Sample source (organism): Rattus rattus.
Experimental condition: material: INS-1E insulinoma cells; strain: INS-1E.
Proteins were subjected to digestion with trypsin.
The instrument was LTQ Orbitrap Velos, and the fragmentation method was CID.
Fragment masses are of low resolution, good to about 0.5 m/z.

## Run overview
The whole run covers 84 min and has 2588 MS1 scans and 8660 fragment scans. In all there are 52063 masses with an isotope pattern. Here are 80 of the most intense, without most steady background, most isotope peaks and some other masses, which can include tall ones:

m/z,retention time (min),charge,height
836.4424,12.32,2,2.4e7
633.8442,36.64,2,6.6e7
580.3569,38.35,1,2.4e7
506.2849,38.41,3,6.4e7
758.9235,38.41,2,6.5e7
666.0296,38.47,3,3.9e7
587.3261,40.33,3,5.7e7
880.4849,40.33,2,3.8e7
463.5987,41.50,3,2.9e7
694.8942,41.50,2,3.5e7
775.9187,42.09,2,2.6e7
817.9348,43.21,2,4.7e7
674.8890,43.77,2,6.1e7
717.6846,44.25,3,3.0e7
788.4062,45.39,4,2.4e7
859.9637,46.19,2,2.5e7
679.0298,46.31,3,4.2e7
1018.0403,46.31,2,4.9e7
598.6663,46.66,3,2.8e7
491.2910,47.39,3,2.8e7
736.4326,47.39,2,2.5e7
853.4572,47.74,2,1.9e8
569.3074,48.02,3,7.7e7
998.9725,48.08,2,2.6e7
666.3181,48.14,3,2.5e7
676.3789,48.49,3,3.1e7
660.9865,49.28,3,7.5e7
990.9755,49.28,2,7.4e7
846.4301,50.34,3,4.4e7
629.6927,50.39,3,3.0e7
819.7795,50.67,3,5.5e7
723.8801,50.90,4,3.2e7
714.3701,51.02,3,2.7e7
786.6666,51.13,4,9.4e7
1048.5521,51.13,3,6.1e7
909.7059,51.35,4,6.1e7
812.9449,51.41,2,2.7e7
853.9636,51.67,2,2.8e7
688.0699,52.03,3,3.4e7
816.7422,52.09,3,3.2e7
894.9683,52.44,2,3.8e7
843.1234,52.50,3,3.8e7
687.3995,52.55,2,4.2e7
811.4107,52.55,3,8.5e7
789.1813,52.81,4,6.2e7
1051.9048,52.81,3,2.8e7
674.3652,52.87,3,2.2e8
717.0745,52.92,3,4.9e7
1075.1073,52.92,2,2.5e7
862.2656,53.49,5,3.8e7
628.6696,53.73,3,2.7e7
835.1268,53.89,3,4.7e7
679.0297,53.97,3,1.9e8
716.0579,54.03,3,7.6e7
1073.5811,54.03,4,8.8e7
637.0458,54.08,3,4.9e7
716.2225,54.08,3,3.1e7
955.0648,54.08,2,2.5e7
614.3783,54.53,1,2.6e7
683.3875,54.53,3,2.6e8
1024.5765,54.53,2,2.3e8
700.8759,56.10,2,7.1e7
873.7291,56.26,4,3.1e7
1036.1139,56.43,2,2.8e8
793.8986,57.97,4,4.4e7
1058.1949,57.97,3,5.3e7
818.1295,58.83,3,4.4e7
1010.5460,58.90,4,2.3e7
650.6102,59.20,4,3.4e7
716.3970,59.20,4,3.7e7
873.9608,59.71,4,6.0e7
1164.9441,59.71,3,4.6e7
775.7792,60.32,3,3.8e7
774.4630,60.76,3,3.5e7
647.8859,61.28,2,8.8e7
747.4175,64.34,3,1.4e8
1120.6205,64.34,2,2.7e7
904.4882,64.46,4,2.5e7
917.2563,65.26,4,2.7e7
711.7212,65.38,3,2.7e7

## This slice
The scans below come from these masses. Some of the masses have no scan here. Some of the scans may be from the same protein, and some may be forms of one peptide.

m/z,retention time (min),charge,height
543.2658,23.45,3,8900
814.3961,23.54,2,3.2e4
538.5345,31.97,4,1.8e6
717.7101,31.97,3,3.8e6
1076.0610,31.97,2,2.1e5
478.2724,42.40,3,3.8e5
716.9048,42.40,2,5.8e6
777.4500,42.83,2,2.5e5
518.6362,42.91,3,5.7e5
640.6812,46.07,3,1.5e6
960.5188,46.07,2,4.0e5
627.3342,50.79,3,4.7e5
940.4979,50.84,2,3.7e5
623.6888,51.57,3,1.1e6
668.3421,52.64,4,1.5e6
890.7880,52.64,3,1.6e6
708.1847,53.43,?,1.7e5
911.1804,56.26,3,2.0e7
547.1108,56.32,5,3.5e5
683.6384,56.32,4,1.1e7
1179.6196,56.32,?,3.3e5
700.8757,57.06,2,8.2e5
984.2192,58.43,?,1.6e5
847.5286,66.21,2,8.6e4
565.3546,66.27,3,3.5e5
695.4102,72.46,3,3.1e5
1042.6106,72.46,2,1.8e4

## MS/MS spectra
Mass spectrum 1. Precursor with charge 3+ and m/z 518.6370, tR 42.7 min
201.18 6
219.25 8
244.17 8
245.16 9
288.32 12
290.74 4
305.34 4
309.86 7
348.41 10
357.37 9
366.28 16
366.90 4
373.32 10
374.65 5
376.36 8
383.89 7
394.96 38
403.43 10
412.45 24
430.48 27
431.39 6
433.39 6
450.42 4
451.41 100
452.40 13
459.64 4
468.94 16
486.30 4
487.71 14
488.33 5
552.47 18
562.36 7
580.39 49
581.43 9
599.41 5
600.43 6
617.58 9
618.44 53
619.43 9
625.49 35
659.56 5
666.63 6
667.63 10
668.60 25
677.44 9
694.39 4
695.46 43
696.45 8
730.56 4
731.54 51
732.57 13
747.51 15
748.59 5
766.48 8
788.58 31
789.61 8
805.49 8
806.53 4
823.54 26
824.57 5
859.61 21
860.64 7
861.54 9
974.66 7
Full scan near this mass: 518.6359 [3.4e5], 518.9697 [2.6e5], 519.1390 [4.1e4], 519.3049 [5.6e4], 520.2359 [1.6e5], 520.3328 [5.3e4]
Best hit: [iTRAQ8plex]-AELLGADEK[iTRAQ8plex]
Certainty: 0.99
Close rivals: none in contention
Peak labels:
451.41,y(1)
580.39,y(2)
290.74,y(2)++
695.46,y(3)
766.48,y(4)
383.89,y(4)++
823.54,y(5)
412.45,y(5)++
468.94,y(6)++
376.36,b(1)
618.44,b(3)
731.54,b(4)
366.28,b(4)++
788.58,b(5)
394.96,b(5)++
859.61,b(6)
430.48,b(6)++
974.66,b(7)
487.71,b(7)++
552.47,b(8)++
433.39,y(1)-H2O
562.36,y(2)-H2O
677.44,y(3)-H2O
805.49,y(5)-H2O
403.43,y(5)-H2O++
600.43,b(3)-H2O
357.37,b(4)-H2O++
348.41,y(3)++ or a(1)
452.40,y(1) iso1
581.43,y(2) iso1
619.43,b(3) iso1
696.45,y(3) iso1
732.57,b(4) iso1
789.61,b(5) iso1
824.57,y(5) iso1
860.64,b(6) iso1

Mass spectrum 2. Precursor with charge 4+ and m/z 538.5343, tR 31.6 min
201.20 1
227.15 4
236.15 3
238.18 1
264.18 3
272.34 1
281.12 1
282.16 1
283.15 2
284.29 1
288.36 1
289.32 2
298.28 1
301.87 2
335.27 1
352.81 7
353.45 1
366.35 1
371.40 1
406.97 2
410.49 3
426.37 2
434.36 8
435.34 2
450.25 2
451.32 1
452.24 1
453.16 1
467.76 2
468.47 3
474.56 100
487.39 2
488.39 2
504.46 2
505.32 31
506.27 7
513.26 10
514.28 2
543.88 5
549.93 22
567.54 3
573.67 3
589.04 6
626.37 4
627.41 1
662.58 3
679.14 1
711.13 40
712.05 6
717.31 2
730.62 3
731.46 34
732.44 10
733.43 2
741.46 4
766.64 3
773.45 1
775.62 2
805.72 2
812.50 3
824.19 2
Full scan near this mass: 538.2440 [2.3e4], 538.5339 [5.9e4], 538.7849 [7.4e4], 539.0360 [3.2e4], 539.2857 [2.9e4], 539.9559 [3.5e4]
Best hit: [iTRAQ8plex]-EAPEPM[Oxidation]ELDDPK[iTRAQ8plex]R
Certainty: 0.99
Close rivals: none in contention
Peak labels:
352.81,y(3)++
410.49,y(4)++
589.04,y(7)++
662.58,y(8)++
711.13,y(9)++
474.56,y(9)+++
549.93,y(11)+++
434.36,b(1)
505.32,b(2)
731.46,b(4)
435.34,b(1) iso1
506.27,b(2) iso1
732.44,b(4) iso1

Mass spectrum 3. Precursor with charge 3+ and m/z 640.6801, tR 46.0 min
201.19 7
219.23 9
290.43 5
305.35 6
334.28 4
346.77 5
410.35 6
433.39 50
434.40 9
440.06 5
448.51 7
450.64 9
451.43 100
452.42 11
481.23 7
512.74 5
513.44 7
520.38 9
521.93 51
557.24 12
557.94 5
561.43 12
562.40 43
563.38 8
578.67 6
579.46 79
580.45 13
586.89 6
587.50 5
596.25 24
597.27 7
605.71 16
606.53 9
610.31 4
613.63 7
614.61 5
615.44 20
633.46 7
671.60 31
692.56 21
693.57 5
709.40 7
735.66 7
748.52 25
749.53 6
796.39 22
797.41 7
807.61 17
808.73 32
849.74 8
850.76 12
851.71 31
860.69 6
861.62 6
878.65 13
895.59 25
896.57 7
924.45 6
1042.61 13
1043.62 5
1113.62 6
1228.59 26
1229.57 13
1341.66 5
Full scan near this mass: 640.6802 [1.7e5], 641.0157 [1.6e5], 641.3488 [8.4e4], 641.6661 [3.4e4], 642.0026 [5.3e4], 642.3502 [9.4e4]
Best hit: [iTRAQ8plex]-QSIDFM[Oxidation]ADLQK[iTRAQ8plex]
Certainty: 0.99
Close rivals: none in contention
Peak labels:
451.43,y(1)
579.46,y(2)
290.43,y(2)++
692.56,y(3)
346.77,y(3)++
807.61,y(4)
878.65,y(5)
586.89,y(7)++
433.39,b(1)
520.38,b(2)
633.46,b(3)
748.52,b(4)
895.59,b(5)
448.51,b(5)++
1042.61,b(6)
521.93,b(6)++
1113.62,b(7)
557.24,b(7)++
1228.59,b(8)
1341.66,b(9)
671.60,b(9)++
561.43,y(2)-H2O
562.40,y(2)-NH3
860.69,y(5)-H2O
452.42,y(1) iso1
563.38,y(2)-NH3 iso1
580.45,y(2) iso1
693.57,y(3) iso1
749.53,b(4) iso1
896.57,b(5) iso1
1043.62,b(6) iso1
1229.57,b(8) iso1

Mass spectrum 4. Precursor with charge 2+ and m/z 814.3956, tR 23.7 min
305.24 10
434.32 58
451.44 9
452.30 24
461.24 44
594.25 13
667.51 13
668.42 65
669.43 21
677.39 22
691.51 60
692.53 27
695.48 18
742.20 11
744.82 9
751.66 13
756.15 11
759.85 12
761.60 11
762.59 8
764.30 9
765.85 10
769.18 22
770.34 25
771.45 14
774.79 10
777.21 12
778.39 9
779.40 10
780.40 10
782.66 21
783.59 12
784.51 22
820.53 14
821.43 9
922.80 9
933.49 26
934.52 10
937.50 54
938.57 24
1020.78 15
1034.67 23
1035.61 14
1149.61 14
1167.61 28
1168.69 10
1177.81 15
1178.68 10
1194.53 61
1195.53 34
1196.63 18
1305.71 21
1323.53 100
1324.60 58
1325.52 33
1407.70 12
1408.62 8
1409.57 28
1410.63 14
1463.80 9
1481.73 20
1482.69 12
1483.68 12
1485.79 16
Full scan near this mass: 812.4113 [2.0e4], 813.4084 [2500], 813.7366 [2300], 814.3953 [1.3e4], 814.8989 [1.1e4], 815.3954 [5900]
Best hit: [iTRAQ8plex]-EC[Carbamidomethyl]TLETEGQTR
Certainty: 0.99
Close rivals: none in contention
Peak labels:
461.24,y(4)
691.51,y(6)
820.53,y(7)
933.49,y(8)
1034.67,y(9)
1194.53,y(10)
434.32,b(1)
594.25,b(2)
695.48,b(3)
937.50,b(5)
1167.61,b(7)
677.39,b(3)-H2O
1149.61,b(7)-H2O
667.51,a(3)
692.53,y(6) iso1
821.43,y(7) iso1
934.52,y(8) iso1
938.57,b(5) iso1
1035.61,y(9) iso1
1168.69,b(7) iso1
1195.53,y(10) iso1

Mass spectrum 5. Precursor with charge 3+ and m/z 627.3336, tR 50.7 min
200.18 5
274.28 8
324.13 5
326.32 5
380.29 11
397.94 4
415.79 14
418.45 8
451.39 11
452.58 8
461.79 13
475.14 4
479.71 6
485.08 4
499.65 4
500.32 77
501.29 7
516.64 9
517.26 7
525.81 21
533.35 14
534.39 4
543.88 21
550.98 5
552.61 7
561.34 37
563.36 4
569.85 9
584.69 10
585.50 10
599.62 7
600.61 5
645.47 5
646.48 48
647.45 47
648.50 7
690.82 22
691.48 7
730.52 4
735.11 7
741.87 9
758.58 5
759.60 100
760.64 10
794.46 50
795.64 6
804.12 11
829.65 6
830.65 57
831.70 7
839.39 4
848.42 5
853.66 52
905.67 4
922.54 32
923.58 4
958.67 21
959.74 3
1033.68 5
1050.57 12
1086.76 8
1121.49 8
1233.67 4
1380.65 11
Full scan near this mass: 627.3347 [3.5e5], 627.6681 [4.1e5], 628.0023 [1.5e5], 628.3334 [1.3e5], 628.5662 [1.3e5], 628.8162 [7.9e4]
Best hit: [iTRAQ8plex]-LDLIAQQM[Oxidation]M[Oxidation]PEVR
Certainty: 0.99
Close rivals: none in contention
Peak labels:
274.28,y(2)
500.32,y(4)
647.45,y(5)
794.46,y(6)
397.94,y(6)++
922.54,y(7)
461.79,y(7)++
1050.57,y(8)
525.81,y(8)++
1121.49,y(9)
561.34,y(9)++
418.45,b(1)
533.35,b(2)
646.48,b(3)
759.60,b(4)
380.29,b(4)++
830.65,b(5)
415.79,b(5)++
958.67,b(6)
1086.76,b(7)
543.88,b(7)++
1233.67,b(8)
690.82,b(9)++
804.12,b(11)++
853.66,b(12)++
730.52,b(10)-H2O++
501.29,y(4) iso1
534.39,b(2) iso1
648.50,y(5) iso1
760.64,b(4) iso1
795.64,y(6) iso1
831.70,b(5) iso1
923.58,y(7) iso1
959.74,b(6) iso1

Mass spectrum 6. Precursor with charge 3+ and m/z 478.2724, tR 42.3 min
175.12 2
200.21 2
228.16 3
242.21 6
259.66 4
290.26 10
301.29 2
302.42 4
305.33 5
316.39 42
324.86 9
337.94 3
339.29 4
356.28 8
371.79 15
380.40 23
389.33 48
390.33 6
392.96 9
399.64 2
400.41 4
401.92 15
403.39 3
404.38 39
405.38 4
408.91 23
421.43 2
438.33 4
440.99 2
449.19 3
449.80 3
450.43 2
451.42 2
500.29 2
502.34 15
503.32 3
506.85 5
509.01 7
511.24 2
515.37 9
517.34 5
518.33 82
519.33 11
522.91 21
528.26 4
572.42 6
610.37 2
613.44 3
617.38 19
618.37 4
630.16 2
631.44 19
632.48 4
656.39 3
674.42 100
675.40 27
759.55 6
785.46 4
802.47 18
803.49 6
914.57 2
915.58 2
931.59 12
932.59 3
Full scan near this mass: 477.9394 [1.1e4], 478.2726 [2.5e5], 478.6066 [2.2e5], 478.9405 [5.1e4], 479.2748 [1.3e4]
Best hit: [iTRAQ8plex]-VNLQGDIVDR
Certainty: 0.99
Close rivals: none in contention
Peak labels:
175.12,y(1)
290.26,y(2)
389.33,y(3)
502.34,y(4)
617.38,y(5)
674.42,y(6)
337.94,y(6)++
802.47,y(7)
401.92,y(7)++
915.58,y(8)
515.37,y(9)++
404.38,b(1)
518.33,b(2)
631.44,b(3)
316.39,b(3)++
759.55,b(4)
380.40,b(4)++
408.91,b(5)++
931.59,b(6)
522.91,b(7)++
572.42,b(8)++
656.39,y(6)-H2O
785.46,y(7)-NH3
392.96,y(7)-H2O++
613.44,b(3)-H2O
390.33,y(3) iso1
405.38,b(1) iso1
503.32,y(4) iso1
519.33,b(2) iso1
618.37,y(5) iso1
632.48,b(3) iso1
675.40,y(6) iso1
803.49,y(7) iso1
932.59,b(6) iso1

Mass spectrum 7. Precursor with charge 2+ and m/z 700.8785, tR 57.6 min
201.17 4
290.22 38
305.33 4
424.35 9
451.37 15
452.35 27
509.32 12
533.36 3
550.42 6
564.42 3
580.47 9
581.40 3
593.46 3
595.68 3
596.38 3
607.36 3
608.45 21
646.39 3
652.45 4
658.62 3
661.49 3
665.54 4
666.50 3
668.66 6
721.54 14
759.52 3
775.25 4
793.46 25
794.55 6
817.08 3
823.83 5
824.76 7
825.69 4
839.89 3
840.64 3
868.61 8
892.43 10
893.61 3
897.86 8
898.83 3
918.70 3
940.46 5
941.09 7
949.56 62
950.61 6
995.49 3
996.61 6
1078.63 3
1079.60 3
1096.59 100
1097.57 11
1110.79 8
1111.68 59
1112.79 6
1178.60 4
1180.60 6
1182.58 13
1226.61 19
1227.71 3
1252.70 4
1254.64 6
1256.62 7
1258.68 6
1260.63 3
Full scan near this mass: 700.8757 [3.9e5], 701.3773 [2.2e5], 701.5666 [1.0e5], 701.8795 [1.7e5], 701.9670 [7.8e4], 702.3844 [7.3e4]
Best hit: [iTRAQ8plex]-FGVLFQDDR
Certainty: 0.99
Close rivals: none in contention
Peak labels:
290.22,y(2)
533.36,y(4)
793.46,y(6)
892.43,y(7)
949.56,y(8)
452.35,b(1)
509.32,b(2)
608.45,b(3)
721.54,b(4)
868.61,b(5)
996.61,b(6)
1111.68,b(7)
1226.61,b(8)
424.35,a(1)
580.47,a(3)
794.55,y(6) iso1
893.61,y(7) iso1
950.61,y(8) iso1
1112.79,b(7) iso1
1227.71,b(8) iso1

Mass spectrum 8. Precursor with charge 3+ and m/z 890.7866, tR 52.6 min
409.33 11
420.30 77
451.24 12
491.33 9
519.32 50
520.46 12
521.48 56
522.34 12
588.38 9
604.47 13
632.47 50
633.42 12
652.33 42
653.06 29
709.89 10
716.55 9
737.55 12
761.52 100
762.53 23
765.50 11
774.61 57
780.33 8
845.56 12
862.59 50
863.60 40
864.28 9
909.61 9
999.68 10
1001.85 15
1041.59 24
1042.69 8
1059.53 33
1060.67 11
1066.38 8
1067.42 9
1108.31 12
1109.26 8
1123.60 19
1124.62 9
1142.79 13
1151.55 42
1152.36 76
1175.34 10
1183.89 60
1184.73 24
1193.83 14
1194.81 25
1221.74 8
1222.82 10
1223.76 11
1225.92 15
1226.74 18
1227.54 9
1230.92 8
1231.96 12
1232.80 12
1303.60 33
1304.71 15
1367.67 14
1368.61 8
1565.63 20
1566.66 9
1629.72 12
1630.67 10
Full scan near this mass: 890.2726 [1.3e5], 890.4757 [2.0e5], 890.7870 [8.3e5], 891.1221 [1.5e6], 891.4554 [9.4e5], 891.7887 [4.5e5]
Best hit: [iTRAQ8plex]-SM[Oxidation]IQEVDEDFDSK[iTRAQ8plex]LSFR
Certainty: 0.99
Close rivals: none in contention
Peak labels:
409.33,y(3)
1041.59,y(6)
521.48,y(6)++
1303.60,y(8)
709.89,y(9)++
774.61,y(10)++
780.33,b(4)
909.61,b(5)
1123.60,b(7)
1367.67,b(9)
1629.72,b(11)
1175.34,b(15)++
765.50,y(10)-H2O++
652.33,b(3) or y(8)++
1042.69,y(6) iso1
1124.62,b(7) iso1
1304.71,y(8) iso1
1368.61,b(9) iso1
1630.67,b(11) iso1

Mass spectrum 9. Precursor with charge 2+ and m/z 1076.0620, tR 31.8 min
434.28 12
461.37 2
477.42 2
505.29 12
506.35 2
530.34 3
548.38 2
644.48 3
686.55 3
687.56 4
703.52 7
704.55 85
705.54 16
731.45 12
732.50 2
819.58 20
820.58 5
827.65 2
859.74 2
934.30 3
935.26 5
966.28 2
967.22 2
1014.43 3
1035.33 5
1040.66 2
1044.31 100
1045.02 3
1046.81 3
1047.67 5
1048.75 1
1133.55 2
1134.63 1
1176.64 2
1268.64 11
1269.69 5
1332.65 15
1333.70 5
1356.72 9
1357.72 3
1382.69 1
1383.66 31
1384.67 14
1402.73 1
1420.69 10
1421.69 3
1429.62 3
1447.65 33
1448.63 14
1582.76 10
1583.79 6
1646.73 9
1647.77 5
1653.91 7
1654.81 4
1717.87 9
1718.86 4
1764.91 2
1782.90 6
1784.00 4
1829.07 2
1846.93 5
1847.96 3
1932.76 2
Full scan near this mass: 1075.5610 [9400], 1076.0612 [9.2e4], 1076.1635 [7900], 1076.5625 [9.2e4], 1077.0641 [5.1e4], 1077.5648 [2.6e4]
The same neutral mass as scan 2, in a different charge state and at about the same time. The peaks in common include that scan's b(1), b(2) and b(4).
Best hit: [iTRAQ8plex]-EAPEPM[Oxidation]ELDDPK[iTRAQ8plex]R
Certainty: 0.99
Close rivals: none in contention
Peak labels:
704.55,y(3)
819.58,y(4)
1047.67,y(6)
1176.64,y(7)
1420.69,y(9)
1646.73,y(11)
1717.87,y(12)
434.28,b(1)
505.29,b(2)
731.45,b(4)
1332.65,b(9)
1447.65,b(10)
686.55,y(3)-H2O
687.56,y(3)-NH3
1402.73,y(9)-H2O
1429.62,b(10)-H2O
703.52,a(4)
506.35,b(2) iso1
705.54,y(3) iso1
732.50,b(4) iso1
820.58,y(4) iso1
1048.75,y(6) iso1
1333.70,b(9) iso1
1421.69,y(9) iso1
1448.63,b(10) iso1
1647.77,y(11) iso1
1718.86,y(12) iso1

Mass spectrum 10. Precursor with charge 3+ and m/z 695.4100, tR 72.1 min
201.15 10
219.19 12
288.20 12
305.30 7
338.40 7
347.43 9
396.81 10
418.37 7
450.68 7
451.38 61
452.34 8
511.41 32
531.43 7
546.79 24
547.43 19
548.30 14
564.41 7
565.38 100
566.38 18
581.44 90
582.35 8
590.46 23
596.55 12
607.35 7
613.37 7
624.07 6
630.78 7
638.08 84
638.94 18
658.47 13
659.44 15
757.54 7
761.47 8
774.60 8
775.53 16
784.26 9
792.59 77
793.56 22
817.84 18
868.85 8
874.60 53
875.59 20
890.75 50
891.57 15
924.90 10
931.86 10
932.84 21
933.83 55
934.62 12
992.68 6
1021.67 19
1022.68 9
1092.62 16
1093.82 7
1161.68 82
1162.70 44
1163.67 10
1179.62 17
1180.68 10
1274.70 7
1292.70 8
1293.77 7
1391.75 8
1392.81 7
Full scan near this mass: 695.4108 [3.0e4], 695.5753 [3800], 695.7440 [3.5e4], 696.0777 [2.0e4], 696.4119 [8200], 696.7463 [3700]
Best hit: [iTRAQ8plex]-ILDDIFASLVQNK[iTRAQ8plex]
Certainty: 0.99
Close rivals: none in contention
Peak labels:
451.38,y(1)
565.38,y(2)
347.43,y(3)++
792.59,y(4)
396.81,y(4)++
992.68,y(6)
418.37,b(1)
531.43,b(2)
761.47,b(4)
874.60,b(5)
1021.67,b(6)
511.41,b(6)++
1092.62,b(7)
546.79,b(7)++
1179.62,b(8)
590.46,b(8)++
1292.70,b(9)
1391.75,b(10)
817.84,b(12)++
774.60,y(4)-H2O
775.53,y(4)-NH3
1161.68,b(8)-H2O
581.44,b(8)-H2O++
1274.70,b(9)-H2O
638.08,b(9)-H2O++
452.34,y(1) iso1
566.38,y(2) iso1
793.56,y(4) iso1
875.59,b(5) iso1
1022.68,b(6) iso1
1162.70,b(8)-H2O iso1
1180.68,b(8) iso1
1293.77,b(9) iso1
1392.81,b(10) iso1

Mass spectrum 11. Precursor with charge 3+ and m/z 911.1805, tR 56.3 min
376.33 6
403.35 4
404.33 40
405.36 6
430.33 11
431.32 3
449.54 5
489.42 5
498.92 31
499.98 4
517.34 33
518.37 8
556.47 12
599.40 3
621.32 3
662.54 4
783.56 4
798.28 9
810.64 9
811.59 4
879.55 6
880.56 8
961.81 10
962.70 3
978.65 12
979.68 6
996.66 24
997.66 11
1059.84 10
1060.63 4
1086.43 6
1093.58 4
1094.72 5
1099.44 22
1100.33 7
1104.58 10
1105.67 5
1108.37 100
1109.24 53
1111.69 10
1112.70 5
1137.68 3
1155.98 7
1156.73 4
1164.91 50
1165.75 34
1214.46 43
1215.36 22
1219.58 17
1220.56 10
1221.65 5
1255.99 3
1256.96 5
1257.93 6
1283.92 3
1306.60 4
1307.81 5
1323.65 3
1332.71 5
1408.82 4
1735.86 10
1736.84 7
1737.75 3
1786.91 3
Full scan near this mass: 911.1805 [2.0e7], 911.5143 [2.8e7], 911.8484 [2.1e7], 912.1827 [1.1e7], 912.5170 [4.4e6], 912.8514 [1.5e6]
Best hit: [iTRAQ8plex]-VLPPVPTEGLTPDDVPALADRVR
Certainty: 0.99
Close rivals: none in contention
Peak labels:
430.33,y(3)
449.54,y(8)++
996.66,y(9)
498.92,y(9)++
1111.69,y(10)
556.47,y(10)++
1323.65,y(12)
662.54,y(12)++
798.28,y(15)++
961.81,y(18)++
1059.84,y(20)++
1108.37,y(21)++
1164.91,y(22)++
404.33,b(1)
517.34,b(2)
810.64,b(5)
1137.68,b(8)
1307.81,b(10)
1408.82,b(11)
1735.86,b(14)
599.40,y(5)-NH3
783.56,y(7)-NH3
880.56,y(8)-NH3
978.65,y(9)-H2O
1093.58,y(10)-H2O
376.33,a(1)
489.42,a(2)
1099.44,y(21)-H2O++ or y(21)-NH3++
405.36,b(1) iso1
431.32,y(3) iso1
518.37,b(2) iso1
811.59,b(5) iso1
997.66,y(9) iso1
1112.70,y(10) iso1
1736.84,b(14) iso1

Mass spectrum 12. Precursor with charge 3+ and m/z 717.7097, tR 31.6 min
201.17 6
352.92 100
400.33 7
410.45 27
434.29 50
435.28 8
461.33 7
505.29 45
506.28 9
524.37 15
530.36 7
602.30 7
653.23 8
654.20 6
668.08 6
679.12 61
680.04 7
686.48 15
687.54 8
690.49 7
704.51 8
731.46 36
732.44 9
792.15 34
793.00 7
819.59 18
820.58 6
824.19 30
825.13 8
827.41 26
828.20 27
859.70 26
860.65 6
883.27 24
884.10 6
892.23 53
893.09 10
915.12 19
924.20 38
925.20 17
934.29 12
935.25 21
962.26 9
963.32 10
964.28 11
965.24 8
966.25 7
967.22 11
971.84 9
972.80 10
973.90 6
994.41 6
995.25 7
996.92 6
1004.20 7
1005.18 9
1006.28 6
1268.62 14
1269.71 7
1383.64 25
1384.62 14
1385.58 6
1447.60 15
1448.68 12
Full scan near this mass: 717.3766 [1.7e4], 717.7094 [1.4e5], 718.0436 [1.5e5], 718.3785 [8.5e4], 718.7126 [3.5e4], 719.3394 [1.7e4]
The same neutral mass as scan 2, at another charge and at about the same time. Recurring here: that scan's b(1), b(2), b(4), y(3)++ and y(4)++.
Best hit: [iTRAQ8plex]-EAPEPM[Oxidation]ELDDPK[iTRAQ8plex]R
Certainty: 0.99
Close rivals: none in contention
Peak labels:
704.51,y(3)
352.92,y(3)++
819.59,y(4)
410.45,y(4)++
934.29,y(5)
524.37,y(6)++
824.19,y(11)++
859.70,y(12)++
434.29,b(1)
505.29,b(2)
602.30,b(3)
731.46,b(4)
828.20,b(5)
1447.60,b(10)
686.48,y(3)-H2O
435.28,b(1) iso1
506.28,b(2) iso1
732.44,b(4) iso1
820.58,y(4) iso1
1448.68,b(10) iso1

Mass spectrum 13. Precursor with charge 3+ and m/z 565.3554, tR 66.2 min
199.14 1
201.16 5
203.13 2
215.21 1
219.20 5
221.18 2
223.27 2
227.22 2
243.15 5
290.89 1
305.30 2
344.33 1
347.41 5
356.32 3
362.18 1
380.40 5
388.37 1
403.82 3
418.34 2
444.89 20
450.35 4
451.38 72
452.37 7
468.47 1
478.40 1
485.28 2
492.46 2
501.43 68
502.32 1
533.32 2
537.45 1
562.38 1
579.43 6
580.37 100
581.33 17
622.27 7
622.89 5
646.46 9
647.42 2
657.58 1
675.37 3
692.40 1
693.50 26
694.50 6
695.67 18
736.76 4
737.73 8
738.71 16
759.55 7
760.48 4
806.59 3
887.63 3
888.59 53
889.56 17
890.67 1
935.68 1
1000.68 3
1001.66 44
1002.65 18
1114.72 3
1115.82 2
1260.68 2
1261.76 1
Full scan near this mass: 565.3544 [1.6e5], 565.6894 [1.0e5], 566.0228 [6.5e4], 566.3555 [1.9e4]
Best hit: [iTRAQ8plex]-LDILELLEK[iTRAQ8plex]
Certainty: 0.99
Close rivals: none in contention
Peak labels:
451.38,y(1)
580.37,y(2)
693.50,y(3)
347.41,y(3)++
806.59,y(4)
403.82,y(4)++
418.34,b(1)
646.46,b(3)
759.55,b(4)
380.40,b(4)++
888.59,b(5)
444.89,b(5)++
1001.66,b(6)
501.43,b(6)++
1114.72,b(7)
452.37,y(1) iso1
647.42,b(3) iso1
694.50,y(3) iso1
760.48,b(4) iso1
889.56,b(5) iso1
1002.65,b(6) iso1
1115.82,b(7) iso1

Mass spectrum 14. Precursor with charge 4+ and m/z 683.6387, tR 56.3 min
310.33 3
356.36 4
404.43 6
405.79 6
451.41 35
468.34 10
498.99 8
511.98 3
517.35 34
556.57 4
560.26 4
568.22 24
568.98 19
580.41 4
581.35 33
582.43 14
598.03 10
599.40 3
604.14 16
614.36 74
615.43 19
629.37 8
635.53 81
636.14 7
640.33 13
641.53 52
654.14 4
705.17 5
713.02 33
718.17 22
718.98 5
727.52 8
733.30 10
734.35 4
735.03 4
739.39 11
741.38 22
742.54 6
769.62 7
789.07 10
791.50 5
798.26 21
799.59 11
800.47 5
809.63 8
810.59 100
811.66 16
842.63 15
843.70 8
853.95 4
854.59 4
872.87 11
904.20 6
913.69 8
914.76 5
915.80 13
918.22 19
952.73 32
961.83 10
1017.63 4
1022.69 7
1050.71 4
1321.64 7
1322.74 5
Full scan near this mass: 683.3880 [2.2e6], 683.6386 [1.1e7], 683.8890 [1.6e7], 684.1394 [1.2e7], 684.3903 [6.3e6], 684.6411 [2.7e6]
The same neutral mass as scan 11, in a different charge state and at about the same time. Recurring here: scan 11's b(1), b(2), b(5), y(9)++, y(15)++ and y(18)++.
Best hit: [iTRAQ8plex]-VLPPVPTEGLTPDDVPALADRVR
Certainty: 0.90
Close rivals: none in contention
Peak labels:
498.99,y(9)++
713.02,y(13)++
769.62,y(14)++
798.26,y(15)++
961.83,y(18)++
641.53,y(18)+++
739.39,y(21)+++
404.43,b(1)
517.35,b(2)
614.36,b(3)
810.59,b(5)
598.03,b(9)++
705.17,b(11)++
918.22,b(15)++
599.40,y(5)-NH3
789.07,y(15)-H2O++
952.73,y(18)-H2O++
615.43,b(3) iso1
811.66,b(5) iso1

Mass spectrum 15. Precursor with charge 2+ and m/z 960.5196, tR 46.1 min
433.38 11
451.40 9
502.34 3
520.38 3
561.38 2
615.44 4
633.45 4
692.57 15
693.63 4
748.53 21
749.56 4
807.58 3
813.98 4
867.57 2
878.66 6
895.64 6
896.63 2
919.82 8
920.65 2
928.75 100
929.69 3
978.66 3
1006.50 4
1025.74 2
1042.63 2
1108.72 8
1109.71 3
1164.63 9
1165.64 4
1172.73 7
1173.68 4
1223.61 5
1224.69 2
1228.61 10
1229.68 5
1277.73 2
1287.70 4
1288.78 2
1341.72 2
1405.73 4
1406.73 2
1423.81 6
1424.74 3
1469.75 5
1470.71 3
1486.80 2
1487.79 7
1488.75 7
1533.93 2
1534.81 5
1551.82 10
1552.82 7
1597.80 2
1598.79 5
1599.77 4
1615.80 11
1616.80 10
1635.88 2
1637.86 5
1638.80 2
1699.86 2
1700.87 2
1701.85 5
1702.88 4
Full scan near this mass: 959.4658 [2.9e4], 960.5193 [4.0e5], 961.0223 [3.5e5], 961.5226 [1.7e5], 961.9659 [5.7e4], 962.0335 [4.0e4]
The same neutral mass as scan 3, at another charge and at about the same time. Shared peaks include that scan's b(5), b(6), b(8), b(9), y(1), y(3), y(4) and y(5).
Best hit: [iTRAQ8plex]-QSIDFM[Oxidation]ADLQK[iTRAQ8plex]
Certainty: 0.99
Close rivals: none in contention
Peak labels:
451.40,y(1)
692.57,y(3)
807.58,y(4)
878.66,y(5)
1025.74,y(6)
1172.73,y(7)
1287.70,y(8)
1487.79,y(10)
433.38,b(1)
520.38,b(2)
633.45,b(3)
748.53,b(4)
895.64,b(5)
1042.63,b(6)
1228.61,b(8)
1341.72,b(9)
1469.75,b(10)
561.38,y(2)-H2O
502.34,b(2)-H2O
615.44,b(3)-H2O
867.57,a(5)
693.63,y(3) iso1
749.56,b(4) iso1
896.63,b(5) iso1
1173.68,y(7) iso1
1229.68,b(8) iso1
1288.78,y(8) iso1
1470.71,b(10) iso1
1488.75,y(10) iso1

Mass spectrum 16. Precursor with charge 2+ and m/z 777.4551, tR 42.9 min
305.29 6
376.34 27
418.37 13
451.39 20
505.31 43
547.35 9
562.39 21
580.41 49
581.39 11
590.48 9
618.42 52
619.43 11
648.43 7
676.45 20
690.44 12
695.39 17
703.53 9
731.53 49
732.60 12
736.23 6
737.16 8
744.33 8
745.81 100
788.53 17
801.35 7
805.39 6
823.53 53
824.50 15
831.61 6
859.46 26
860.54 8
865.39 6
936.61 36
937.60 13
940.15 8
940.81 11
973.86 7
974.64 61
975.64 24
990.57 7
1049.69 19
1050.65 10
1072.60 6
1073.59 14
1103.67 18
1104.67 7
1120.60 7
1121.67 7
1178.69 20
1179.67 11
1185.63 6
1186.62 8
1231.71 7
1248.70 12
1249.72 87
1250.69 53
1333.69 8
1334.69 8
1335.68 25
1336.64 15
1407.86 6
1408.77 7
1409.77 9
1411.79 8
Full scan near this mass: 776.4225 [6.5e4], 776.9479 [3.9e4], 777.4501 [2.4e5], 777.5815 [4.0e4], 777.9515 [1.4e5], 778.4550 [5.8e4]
Same neutral mass as scan 1, in a different charge state and at about the same time. The peaks in common include that scan's b(4), b(5), b(6), b(7), y(1), y(2), y(3) and y(5).
Best hit: [iTRAQ8plex]-AELLGADEK[iTRAQ8plex]
Certainty: 0.99
Close rivals: none in contention
Peak labels:
451.39,y(1)
580.41,y(2)
695.39,y(3)
823.53,y(5)
936.61,y(6)
1049.69,y(7)
1178.69,y(8)
376.34,b(1)
505.31,b(2)
618.42,b(3)
731.53,b(4)
788.53,b(5)
859.46,b(6)
974.64,b(7)
1103.67,b(8)
562.39,y(2)-H2O
805.39,y(5)-H2O
590.48,a(3)
703.53,a(4)
831.61,a(6)
581.39,y(2) iso1
619.43,b(3) iso1
732.60,b(4) iso1
824.50,y(5) iso1
860.54,b(6) iso1
937.60,y(6) iso1
975.64,b(7) iso1
1050.65,y(7) iso1
1104.67,b(8) iso1
1179.67,y(8) iso1

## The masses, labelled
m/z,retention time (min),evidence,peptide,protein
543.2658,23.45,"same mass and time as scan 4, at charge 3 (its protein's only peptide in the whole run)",[iTRAQ8plex]-EC[Carbamidomethyl]TLETEGQTR,Vps8 (rests on one peptide)
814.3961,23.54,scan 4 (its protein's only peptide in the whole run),[iTRAQ8plex]-EC[Carbamidomethyl]TLETEGQTR,Vps8 (rests on one peptide)
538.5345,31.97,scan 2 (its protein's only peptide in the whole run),[iTRAQ8plex]-EAPEPM[Oxidation]ELDDPK[iTRAQ8plex]R,Stat1 (rests on one peptide)
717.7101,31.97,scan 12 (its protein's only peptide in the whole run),[iTRAQ8plex]-EAPEPM[Oxidation]ELDDPK[iTRAQ8plex]R,Stat1 (rests on one peptide)
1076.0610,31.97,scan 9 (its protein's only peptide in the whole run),[iTRAQ8plex]-EAPEPM[Oxidation]ELDDPK[iTRAQ8plex]R,Stat1 (rests on one peptide)
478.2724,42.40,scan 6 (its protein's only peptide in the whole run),[iTRAQ8plex]-VNLQGDIVDR,Add1 (rests on one peptide)
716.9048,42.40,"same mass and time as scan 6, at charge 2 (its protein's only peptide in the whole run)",[iTRAQ8plex]-VNLQGDIVDR,Add1 (rests on one peptide)
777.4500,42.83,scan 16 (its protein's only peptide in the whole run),[iTRAQ8plex]-AELLGADEK[iTRAQ8plex],Slc29a2 (rests on one peptide)
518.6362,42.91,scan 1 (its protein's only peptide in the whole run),[iTRAQ8plex]-AELLGADEK[iTRAQ8plex],Slc29a2 (rests on one peptide)
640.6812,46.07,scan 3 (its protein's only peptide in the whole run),[iTRAQ8plex]-QSIDFM[Oxidation]ADLQK[iTRAQ8plex],Brd7 (rests on one peptide)
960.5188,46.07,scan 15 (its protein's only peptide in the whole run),[iTRAQ8plex]-QSIDFM[Oxidation]ADLQK[iTRAQ8plex],Brd7 (rests on one peptide)
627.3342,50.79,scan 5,[iTRAQ8plex]-LDLIAQQM[Oxidation]M[Oxidation]PEVR,Atp6v1e1
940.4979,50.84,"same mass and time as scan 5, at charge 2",[iTRAQ8plex]-LDLIAQQM[Oxidation]M[Oxidation]PEVR,Atp6v1e1
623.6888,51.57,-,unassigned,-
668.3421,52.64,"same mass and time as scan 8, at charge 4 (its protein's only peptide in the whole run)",[iTRAQ8plex]-SM[Oxidation]IQEVDEDFDSK[iTRAQ8plex]LSFR,Efhd2 (rests on one peptide)
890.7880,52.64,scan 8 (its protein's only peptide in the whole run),[iTRAQ8plex]-SM[Oxidation]IQEVDEDFDSK[iTRAQ8plex]LSFR,Efhd2 (rests on one peptide)
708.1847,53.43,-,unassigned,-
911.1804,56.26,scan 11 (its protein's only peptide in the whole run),[iTRAQ8plex]-VLPPVPTEGLTPDDVPALADRVR,Agpat1 (rests on one peptide)
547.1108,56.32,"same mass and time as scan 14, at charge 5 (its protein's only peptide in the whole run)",[iTRAQ8plex]-VLPPVPTEGLTPDDVPALADRVR,Agpat1 (rests on one peptide)
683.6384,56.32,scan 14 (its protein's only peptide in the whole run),[iTRAQ8plex]-VLPPVPTEGLTPDDVPALADRVR,Agpat1 (rests on one peptide)
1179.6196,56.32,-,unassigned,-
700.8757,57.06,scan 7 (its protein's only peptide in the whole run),[iTRAQ8plex]-FGVLFQDDR,Abracl (rests on one peptide)
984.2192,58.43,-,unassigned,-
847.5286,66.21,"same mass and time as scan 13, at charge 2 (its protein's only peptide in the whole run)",[iTRAQ8plex]-LDILELLEK[iTRAQ8plex],Orc4 (rests on one peptide)
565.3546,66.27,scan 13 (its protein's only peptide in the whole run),[iTRAQ8plex]-LDILELLEK[iTRAQ8plex],Orc4 (rests on one peptide)
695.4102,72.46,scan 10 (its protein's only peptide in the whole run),[iTRAQ8plex]-ILDDIFASLVQNK[iTRAQ8plex],Kdm3a (rests on one peptide)
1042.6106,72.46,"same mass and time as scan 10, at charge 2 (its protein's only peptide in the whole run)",[iTRAQ8plex]-ILDDIFASLVQNK[iTRAQ8plex],Kdm3a (rests on one peptide)